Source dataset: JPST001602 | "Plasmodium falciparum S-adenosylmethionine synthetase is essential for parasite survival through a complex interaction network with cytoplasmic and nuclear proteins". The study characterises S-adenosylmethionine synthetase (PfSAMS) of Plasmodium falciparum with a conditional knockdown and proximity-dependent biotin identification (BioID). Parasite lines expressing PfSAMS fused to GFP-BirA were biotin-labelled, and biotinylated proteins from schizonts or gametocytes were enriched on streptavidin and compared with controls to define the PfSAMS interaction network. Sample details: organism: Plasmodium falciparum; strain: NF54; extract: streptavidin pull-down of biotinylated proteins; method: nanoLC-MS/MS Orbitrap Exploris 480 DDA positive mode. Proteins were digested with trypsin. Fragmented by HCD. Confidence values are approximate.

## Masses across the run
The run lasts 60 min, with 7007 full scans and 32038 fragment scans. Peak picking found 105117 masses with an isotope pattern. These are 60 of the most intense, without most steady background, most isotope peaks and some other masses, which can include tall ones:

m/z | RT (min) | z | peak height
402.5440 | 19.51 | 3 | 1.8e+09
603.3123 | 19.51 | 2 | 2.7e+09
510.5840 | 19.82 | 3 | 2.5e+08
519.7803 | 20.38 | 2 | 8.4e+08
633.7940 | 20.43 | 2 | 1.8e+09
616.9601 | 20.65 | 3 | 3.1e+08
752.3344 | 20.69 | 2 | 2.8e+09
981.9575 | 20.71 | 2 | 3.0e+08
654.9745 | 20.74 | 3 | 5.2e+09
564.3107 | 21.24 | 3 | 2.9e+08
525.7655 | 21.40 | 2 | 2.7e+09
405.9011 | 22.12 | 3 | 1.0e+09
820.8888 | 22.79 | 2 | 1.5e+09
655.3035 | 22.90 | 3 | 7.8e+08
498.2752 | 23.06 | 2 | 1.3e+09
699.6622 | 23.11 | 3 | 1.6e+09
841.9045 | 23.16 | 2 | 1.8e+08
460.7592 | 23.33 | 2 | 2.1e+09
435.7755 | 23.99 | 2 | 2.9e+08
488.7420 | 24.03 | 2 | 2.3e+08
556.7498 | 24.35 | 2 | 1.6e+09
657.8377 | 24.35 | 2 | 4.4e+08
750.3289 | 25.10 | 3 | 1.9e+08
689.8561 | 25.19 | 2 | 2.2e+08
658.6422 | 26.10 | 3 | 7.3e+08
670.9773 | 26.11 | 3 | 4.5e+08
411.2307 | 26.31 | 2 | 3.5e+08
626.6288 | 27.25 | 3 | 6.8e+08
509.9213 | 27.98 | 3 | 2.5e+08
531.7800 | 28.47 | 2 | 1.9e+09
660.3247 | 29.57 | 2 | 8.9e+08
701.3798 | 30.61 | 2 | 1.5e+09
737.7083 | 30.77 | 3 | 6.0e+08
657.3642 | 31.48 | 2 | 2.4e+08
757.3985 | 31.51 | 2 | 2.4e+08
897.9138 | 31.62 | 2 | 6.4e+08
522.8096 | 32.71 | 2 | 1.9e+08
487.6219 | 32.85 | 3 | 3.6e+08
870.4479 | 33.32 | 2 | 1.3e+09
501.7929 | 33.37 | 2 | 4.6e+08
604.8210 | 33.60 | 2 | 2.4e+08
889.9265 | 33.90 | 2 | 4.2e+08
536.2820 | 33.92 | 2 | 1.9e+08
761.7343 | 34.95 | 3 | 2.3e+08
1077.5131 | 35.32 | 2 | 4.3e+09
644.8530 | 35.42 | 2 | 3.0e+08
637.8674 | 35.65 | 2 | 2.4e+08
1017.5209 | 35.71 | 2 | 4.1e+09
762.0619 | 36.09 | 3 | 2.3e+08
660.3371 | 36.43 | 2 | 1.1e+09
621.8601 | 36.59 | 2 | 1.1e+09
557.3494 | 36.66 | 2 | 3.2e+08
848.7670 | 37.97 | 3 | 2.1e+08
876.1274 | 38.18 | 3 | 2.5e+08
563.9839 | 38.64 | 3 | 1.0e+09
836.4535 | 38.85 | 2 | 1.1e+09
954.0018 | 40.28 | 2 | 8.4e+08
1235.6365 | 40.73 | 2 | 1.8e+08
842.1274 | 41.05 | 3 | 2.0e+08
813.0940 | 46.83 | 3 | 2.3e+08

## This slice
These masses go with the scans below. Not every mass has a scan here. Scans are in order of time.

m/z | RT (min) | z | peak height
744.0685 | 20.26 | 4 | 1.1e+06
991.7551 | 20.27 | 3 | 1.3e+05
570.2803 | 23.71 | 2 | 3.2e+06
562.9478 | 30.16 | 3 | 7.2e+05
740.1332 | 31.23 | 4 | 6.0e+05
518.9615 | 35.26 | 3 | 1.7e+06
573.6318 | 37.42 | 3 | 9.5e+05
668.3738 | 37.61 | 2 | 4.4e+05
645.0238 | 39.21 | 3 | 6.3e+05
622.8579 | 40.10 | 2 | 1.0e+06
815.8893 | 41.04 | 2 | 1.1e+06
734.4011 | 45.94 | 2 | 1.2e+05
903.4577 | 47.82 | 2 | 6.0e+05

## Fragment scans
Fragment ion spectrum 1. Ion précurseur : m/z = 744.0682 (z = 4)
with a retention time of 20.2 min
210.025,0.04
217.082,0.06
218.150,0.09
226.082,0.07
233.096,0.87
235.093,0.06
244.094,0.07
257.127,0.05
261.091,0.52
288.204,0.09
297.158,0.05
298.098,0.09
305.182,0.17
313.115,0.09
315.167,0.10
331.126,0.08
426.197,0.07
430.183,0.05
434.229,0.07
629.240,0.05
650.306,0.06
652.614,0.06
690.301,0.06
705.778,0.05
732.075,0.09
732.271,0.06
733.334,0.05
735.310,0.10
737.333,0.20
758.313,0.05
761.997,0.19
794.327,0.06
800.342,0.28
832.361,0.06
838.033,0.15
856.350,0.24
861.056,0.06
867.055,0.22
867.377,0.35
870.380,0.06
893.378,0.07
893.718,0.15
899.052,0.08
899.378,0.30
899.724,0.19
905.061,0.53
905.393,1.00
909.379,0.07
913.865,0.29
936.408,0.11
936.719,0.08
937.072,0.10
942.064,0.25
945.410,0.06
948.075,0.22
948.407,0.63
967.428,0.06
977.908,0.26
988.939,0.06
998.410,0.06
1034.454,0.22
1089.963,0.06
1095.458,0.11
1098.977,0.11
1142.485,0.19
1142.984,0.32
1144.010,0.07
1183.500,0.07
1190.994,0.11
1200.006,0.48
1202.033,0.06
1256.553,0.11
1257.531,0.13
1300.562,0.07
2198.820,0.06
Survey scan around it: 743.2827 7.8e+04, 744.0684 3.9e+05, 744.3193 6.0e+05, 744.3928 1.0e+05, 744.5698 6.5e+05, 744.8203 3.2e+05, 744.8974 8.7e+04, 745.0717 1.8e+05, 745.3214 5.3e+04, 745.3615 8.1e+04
Annotated peaks:
218.150: y2
305.182: y3
434.229: y4
650.306: y6
737.333: y7
1095.458: y10
856.350: y15^2
913.865: y16^2
977.908: y17^2
1034.454: y18^2
1098.977: y19^2
1142.485: y20^2
761.997: y20^3
1200.006: y21^2
800.342: y21^3
1256.553: y22^2
838.033: y22^3
905.061: y24^3
948.075: y25^3
261.091: b2
1089.963: y19-H2O^2
1190.994: y21-H2O^2
233.096: a2
217.082: int(SE)
226.082: int(EN-H2O)
244.094: int(EN)
297.158: int(NSI-H2O)
313.115: int(ENS-H2O)
315.167: int(NSI)
331.126: int(ENS)
905.393: y24^3 M+1
948.407: y25^3 M+1
1142.984: y20^2 M+1
Potential peptides:
1. MENSIDSELKDSEREDENDSSEESAK, probability 0.99

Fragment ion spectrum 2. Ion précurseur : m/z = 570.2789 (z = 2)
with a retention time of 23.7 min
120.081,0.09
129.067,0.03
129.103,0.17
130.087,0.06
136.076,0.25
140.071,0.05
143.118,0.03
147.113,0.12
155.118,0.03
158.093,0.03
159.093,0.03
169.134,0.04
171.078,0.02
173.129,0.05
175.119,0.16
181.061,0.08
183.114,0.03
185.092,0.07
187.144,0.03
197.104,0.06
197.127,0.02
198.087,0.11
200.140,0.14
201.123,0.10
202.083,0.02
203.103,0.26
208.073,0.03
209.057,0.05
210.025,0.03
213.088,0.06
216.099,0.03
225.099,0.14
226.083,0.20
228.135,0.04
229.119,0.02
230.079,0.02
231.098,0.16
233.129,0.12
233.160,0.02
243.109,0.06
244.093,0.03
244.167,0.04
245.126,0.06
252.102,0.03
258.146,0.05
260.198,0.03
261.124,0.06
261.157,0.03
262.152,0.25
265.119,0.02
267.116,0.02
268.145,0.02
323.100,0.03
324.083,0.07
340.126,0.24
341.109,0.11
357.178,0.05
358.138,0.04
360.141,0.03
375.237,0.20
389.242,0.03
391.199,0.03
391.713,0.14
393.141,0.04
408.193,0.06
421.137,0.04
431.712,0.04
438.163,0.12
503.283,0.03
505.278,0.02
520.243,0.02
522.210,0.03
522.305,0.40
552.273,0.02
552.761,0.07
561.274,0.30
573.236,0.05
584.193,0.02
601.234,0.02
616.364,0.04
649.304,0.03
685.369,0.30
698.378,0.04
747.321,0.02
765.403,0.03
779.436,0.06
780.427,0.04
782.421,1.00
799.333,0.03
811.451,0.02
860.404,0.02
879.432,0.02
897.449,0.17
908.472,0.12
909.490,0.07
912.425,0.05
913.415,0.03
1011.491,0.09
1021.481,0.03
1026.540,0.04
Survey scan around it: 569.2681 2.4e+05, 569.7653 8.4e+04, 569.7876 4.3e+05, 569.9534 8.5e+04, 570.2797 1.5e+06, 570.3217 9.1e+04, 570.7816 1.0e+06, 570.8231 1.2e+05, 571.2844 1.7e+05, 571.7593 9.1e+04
Annotated peaks:
175.119: y1
262.152: y2
375.237: y3
522.305: y4
685.369: y5
782.421: y6
391.713: y6^2
897.449: y7
1011.491: y8
243.109: b2
358.138: b3
158.093: y1-NH3
245.126: y2-NH3
505.278: y4-NH3
879.432: y7-H2O
225.099: b2-H2O
226.083: b2-NH3
340.126: b3-H2O
341.109: b3-NH3
438.163: b4-NH3
860.404: b7-H2O
561.274: parent-H2O^2
173.129: int(IS-CO)
183.114: int(IS-H2O)
185.092: int(DP-CO)
201.123: int(IS)
202.083: int(ND-CO)
213.088: int(DP)
230.079: int(ND)
233.129: int(PY-CO)
261.124: int(PY)
408.193: int(PYF)
120.081: imm(F)
136.076: imm(Y)
Potential peptides:
1. QNDPYFISR, probability 0.99

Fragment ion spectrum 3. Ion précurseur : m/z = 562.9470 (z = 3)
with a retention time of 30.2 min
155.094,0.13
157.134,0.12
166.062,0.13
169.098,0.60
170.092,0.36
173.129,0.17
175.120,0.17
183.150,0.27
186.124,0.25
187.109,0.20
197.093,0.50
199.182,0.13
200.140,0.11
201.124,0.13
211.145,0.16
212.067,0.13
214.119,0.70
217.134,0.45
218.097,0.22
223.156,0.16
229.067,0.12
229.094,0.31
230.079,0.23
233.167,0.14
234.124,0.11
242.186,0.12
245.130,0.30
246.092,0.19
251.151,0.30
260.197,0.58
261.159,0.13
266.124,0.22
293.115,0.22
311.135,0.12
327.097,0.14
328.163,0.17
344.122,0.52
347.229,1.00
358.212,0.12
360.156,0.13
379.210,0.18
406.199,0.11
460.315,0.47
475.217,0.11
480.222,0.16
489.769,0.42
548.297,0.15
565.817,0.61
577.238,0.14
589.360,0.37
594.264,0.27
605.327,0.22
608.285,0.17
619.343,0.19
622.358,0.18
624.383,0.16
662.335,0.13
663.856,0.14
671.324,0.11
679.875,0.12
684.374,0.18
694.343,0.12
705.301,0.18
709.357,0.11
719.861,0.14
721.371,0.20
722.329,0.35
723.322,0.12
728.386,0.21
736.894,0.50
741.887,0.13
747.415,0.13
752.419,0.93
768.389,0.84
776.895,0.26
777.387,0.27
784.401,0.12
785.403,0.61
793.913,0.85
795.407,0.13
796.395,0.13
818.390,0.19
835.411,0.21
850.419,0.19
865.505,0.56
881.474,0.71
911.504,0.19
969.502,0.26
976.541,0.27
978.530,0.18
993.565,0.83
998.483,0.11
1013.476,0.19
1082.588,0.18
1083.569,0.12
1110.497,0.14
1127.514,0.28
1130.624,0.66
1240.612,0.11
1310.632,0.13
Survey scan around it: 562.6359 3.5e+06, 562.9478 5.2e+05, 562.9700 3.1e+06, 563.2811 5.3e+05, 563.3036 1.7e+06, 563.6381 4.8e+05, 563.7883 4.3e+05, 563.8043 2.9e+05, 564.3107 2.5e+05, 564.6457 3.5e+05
Annotated peaks:
261.159: y2
624.383: y5
969.502: y8
1082.588: y9
663.856: y11^2
721.371: y12^2
246.092: b2
229.067: b2-NH3
218.097: a2
Potential peptides:
1. NMDPFIESEHIINK, probability 0.90
Probable co-eluting peptide: VNNDLHQIYEISLK/3 at m/z 562.64, with b2 214.119, y2 260.197, b3 328.163, y3 347.229, y4 460.315, y5 589.360, y6 752.419, y7 865.505, y8 993.565, y9 1130.624

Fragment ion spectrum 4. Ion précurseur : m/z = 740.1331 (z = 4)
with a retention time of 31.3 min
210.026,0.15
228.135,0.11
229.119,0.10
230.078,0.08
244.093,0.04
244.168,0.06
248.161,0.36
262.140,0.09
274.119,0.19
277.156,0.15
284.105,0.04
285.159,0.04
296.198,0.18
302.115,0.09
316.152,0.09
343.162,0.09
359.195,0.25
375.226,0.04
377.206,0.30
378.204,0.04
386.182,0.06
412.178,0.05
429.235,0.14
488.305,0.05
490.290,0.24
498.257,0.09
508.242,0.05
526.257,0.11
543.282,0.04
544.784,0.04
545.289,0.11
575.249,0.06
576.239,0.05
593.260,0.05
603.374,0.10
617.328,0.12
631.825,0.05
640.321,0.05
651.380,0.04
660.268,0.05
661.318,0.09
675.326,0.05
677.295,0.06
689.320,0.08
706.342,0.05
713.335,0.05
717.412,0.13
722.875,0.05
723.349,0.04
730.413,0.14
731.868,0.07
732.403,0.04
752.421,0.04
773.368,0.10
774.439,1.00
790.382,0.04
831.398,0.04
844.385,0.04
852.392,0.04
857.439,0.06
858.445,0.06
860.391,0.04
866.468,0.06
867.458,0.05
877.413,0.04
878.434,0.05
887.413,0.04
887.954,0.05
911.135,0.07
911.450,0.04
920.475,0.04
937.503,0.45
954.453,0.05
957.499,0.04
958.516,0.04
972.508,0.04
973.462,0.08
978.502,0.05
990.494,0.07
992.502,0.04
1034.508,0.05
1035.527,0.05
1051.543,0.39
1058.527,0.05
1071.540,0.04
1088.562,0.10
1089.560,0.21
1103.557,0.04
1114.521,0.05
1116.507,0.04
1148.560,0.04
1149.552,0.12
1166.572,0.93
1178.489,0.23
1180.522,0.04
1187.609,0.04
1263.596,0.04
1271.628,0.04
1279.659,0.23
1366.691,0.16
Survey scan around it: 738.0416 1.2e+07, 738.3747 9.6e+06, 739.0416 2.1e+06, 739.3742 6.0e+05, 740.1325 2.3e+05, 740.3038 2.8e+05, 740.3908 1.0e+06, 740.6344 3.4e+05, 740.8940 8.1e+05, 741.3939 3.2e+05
Annotated peaks:
617.328: y5
730.413: y6
1187.609: y10
722.875: y12^2
228.135: b2
1071.540: b9
Potential peptides:
1. NILDQKEETLIDTKEDDNLIENNIK, probability 0.90
Probable co-eluting peptide: GVHSDLNETYFVGDINDVPK/3 at m/z 740.36, with y2 244.168, b7 723.349, b8 852.392, y8 857.439, b10 1116.507

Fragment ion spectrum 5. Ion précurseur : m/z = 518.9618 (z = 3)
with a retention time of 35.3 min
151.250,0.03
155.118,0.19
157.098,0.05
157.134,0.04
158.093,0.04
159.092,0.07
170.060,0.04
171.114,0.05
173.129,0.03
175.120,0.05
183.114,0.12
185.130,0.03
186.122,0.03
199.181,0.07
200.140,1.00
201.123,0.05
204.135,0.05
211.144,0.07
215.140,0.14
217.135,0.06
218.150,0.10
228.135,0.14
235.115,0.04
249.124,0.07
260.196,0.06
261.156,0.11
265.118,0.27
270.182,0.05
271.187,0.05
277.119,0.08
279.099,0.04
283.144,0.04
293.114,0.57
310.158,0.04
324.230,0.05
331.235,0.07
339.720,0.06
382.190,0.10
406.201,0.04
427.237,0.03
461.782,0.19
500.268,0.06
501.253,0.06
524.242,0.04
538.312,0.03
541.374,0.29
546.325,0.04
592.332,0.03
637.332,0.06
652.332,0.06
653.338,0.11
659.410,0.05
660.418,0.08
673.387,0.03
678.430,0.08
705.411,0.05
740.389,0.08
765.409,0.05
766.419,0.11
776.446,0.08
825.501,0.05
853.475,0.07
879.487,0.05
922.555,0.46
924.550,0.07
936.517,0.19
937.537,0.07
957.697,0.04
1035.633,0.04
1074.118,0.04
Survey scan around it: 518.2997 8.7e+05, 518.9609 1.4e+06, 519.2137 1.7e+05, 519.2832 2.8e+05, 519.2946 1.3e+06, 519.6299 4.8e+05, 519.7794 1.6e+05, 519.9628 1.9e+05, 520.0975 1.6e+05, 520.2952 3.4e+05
Annotated peaks:
218.150: y2
331.235: y3
541.374: y5
271.187: y5^2
678.430: y6
339.720: y6^2
825.501: y7
922.555: y8
461.782: y8^2
1035.633: y9
228.135: b2
201.123: y2-NH3
200.140: a2
324.230: int(PIL)
382.190: int(PFH)
406.201: int(IYE)
705.411: int(PFHPIL)
Potential peptides:
1. NIYEIPFHPILAK, probability 0.99

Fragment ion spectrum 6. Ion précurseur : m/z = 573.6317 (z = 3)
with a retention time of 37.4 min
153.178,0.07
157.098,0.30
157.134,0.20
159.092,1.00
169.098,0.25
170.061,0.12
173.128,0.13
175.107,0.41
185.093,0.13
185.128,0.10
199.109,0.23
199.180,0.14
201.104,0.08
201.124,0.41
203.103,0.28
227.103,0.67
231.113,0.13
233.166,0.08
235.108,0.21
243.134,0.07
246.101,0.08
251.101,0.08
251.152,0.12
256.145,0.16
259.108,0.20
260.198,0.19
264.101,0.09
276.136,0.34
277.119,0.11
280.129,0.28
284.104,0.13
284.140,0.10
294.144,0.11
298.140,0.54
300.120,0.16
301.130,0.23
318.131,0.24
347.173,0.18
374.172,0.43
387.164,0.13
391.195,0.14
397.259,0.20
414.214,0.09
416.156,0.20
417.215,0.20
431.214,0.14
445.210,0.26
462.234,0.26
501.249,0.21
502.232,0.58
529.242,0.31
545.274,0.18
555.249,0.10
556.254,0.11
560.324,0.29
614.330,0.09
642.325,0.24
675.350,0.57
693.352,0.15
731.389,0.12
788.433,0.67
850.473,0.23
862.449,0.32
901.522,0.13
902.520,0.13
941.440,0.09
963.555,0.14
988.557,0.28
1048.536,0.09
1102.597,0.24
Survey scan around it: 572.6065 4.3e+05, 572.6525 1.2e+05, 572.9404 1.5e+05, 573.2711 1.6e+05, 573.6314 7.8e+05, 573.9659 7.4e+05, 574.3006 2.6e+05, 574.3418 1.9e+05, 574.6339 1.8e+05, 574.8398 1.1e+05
Annotated peaks:
260.198: y2
397.259: y3
560.324: y4
675.350: y5
788.433: y6
901.522: y7
988.557: y8
1102.597: y9
203.103: b2
318.131: b3
431.214: b4
185.093: b2-H2O
300.120: b3-H2O
175.107: a2
414.214: int(LWN)
416.156: int(DYH)
501.249: int(LWNS)
529.242: int(DLWN)
159.092: imm(W)
902.520: y7 M+1
Potential peptides:
1. TTDLWNSLIDYHIK, probability 0.99

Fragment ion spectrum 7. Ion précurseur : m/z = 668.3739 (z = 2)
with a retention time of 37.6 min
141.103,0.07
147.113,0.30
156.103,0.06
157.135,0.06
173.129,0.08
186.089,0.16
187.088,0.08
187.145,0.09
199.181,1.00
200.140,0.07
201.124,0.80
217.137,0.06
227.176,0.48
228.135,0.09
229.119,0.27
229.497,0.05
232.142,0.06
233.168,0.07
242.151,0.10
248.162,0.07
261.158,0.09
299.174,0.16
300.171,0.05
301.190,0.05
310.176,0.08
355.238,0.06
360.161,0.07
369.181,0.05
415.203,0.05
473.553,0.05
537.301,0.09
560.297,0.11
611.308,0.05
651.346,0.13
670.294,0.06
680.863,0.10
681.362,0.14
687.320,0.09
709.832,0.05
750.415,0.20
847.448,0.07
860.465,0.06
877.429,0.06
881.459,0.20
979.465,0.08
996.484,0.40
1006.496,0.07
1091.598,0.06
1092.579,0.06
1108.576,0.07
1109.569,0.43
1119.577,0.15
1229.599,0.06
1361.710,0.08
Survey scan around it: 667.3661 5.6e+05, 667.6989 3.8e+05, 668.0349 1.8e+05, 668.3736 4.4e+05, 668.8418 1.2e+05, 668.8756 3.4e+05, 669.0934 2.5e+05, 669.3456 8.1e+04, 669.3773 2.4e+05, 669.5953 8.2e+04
Annotated peaks:
147.113: y1
310.176: y2
537.301: y4
651.346: y5
750.415: y6
881.459: y7
996.484: y8
1109.569: y9
227.176: b2
979.465: y8-NH3
199.181: a2
200.140: int(NI-CO)
201.124: int(LD-CO)
228.135: int(NI)
229.119: int(LD)
360.161: int(LDM)
Potential peptides:
1. LLLDMVNNIYK, probability 0.99

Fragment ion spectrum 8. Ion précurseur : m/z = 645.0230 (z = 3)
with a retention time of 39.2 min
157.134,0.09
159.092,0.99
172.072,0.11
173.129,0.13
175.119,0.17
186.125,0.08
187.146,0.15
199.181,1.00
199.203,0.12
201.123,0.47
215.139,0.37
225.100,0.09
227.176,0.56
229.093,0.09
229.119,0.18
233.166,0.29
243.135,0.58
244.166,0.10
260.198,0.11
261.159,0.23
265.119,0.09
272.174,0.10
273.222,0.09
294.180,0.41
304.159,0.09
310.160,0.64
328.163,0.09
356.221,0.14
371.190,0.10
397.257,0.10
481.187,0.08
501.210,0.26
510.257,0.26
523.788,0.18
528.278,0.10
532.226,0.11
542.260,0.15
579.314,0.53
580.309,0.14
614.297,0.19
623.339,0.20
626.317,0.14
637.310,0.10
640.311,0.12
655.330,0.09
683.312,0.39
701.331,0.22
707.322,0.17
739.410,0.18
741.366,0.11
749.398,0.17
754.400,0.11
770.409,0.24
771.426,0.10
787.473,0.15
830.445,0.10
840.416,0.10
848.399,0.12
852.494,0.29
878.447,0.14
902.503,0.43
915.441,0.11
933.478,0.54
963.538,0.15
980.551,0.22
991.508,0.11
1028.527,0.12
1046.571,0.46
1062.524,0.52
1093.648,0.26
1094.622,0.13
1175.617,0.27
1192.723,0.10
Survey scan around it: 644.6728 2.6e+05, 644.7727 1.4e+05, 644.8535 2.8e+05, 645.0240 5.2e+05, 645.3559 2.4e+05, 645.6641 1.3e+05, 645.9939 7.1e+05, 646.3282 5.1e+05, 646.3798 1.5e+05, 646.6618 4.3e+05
Annotated peaks:
260.198: y2
397.257: y3
626.317: y5
739.410: y6
852.494: y7
980.551: y8
1093.648: y9
1192.723: y10
229.119: b2
741.366: b7
840.416: b8
963.538: y8-NH3
201.123: a2
Potential peptides:
1. VEGNINNVIQILNDHLK, probability 0.90
Probable co-eluting peptide: ILEYFISEFK/2 at m/z 644.85, with b2 227.176, y2 294.180, b3 356.221, y4 510.257, y5 623.339, y6 770.409, y7 933.478, y8 1062.524

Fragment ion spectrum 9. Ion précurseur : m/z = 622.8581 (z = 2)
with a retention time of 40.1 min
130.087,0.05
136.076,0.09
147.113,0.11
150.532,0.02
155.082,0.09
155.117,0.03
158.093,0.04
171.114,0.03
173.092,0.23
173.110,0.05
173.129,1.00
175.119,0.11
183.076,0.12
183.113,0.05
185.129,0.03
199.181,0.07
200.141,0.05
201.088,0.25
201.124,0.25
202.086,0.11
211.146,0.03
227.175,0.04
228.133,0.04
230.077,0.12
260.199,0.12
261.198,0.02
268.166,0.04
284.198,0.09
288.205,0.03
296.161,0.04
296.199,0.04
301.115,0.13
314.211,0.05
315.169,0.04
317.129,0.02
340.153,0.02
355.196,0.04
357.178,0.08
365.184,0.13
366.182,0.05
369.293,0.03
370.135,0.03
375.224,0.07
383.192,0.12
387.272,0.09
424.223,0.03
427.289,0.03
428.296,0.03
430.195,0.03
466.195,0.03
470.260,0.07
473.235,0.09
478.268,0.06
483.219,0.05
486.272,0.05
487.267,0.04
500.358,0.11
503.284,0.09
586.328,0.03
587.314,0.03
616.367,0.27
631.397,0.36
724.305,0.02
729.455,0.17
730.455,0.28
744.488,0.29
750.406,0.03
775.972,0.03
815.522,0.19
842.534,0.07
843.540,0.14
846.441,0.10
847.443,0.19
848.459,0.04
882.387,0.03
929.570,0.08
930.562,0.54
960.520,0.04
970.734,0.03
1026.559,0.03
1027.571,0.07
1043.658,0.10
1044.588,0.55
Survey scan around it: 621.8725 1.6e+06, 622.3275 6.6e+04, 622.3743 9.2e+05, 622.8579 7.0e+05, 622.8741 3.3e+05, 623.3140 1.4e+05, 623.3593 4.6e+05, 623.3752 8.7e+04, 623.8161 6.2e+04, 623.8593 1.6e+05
Annotated peaks:
175.119: y1
288.205: y2
387.272: y3
500.358: y4
631.397: y5
744.488: y6
815.522: y7
930.562: y8
1044.588: y9
201.124: b2
315.169: b3
430.195: b4
158.093: y1-NH3
1027.571: y9-NH3
183.113: b2-H2O
483.219: b5-H2O
173.129: a2
185.129: int(AI)
200.141: int(IN-CO)
228.133: int(IN)
230.077: int(ND)
301.115: int(NDA)
Potential peptides:
1. SINDAIMIVLR, probability 0.99
Probable co-eluting peptide: EALSLILQDLK/2 at m/z 621.87, with y1 147.113, b2 201.088, y2 260.199, y3 375.224, y4 503.284, y5 616.367, y6 729.455, y7 842.534, y8 929.570

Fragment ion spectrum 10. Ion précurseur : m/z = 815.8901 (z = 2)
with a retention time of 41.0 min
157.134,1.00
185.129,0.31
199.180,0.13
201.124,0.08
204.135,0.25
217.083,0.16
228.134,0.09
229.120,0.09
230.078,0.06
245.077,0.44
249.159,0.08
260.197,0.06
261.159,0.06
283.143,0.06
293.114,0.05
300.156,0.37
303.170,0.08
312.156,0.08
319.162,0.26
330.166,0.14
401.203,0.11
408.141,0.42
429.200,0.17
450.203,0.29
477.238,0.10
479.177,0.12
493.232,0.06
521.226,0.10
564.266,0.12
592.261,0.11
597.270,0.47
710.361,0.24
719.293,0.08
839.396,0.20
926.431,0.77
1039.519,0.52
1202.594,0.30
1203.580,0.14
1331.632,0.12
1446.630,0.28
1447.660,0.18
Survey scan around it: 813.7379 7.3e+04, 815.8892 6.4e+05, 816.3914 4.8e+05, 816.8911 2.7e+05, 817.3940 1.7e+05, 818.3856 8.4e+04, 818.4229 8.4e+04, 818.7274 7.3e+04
Annotated peaks:
204.135: y2
319.162: y3
450.203: y4
597.270: y5
710.361: y6
839.396: y7
926.431: y8
1039.519: y9
1202.594: y10
1331.632: y11
1446.630: y12
185.129: b2
300.156: b3
429.200: b4
592.261: b5
157.134: a2
401.203: a4
564.266: a5
201.124: int(IS)
217.083: int(SE)
229.120: int(ID)
245.077: int(DE)
261.159: int(IF)
293.114: int(EY)
312.156: int(ISE-H2O)
330.166: int(ISE)
408.141: int(DEY)
477.238: int(SEIF)
493.232: int(EYIS)
521.226: int(IDEY)
Potential peptides:
1. AIDEYISEIFMN(+0.98)GK, probability 0.99

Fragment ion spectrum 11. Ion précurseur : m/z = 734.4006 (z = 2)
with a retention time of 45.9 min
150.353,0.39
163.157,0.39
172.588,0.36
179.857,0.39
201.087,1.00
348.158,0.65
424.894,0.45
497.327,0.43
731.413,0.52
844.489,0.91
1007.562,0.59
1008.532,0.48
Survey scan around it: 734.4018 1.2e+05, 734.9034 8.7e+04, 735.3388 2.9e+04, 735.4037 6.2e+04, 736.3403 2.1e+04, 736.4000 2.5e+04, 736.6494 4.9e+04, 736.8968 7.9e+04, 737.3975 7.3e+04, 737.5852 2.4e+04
Annotated peaks:
731.413: y6
844.489: y7
1007.562: y8
201.087: b2
348.158: b3
Potential peptides:
1. EAFLYILGWDIK, probability 0.90

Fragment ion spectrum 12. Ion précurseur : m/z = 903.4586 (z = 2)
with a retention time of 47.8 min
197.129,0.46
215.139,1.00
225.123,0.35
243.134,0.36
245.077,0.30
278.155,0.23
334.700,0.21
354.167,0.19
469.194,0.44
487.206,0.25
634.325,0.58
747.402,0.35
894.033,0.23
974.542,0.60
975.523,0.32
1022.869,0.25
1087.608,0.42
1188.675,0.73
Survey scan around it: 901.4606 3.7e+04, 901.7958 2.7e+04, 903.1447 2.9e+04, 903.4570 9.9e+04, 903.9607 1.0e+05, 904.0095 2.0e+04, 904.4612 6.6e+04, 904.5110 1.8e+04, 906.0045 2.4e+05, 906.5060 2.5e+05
Annotated peaks:
278.155: y2
634.325: y5
747.402: y6
974.542: y8
1087.608: y9
1188.675: y10
243.134: b2
487.206: b4
225.123: b2-H2O
354.167: b3-H2O
469.194: b4-H2O
215.139: a2
245.077: int(ED)
Potential peptides:
1. ELEDMTINLINELMK, probability 0.99

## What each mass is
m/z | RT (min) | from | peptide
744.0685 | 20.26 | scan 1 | MENSIDSELKDSEREDENDSSEESAK
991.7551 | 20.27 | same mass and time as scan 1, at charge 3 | MENSIDSELKDSEREDENDSSEESAK
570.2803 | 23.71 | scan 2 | QNDPYFISR
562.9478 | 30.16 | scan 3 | NMDPFIESEHIINK
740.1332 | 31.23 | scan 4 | NILDQKEETLIDTKEDDNLIENNIK
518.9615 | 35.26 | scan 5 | NIYEIPFHPILAK
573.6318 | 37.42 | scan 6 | TTDLWNSLIDYHIK
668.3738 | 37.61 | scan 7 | LLLDMVNNIYK
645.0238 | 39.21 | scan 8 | VEGNINNVIQILNDHLK
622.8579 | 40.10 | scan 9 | SINDAIMIVLR
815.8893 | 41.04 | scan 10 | AIDEYISEIFMN(+0.98)GK
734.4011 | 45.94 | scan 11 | EAFLYILGWDIK
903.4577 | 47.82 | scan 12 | ELEDMTINLINELMK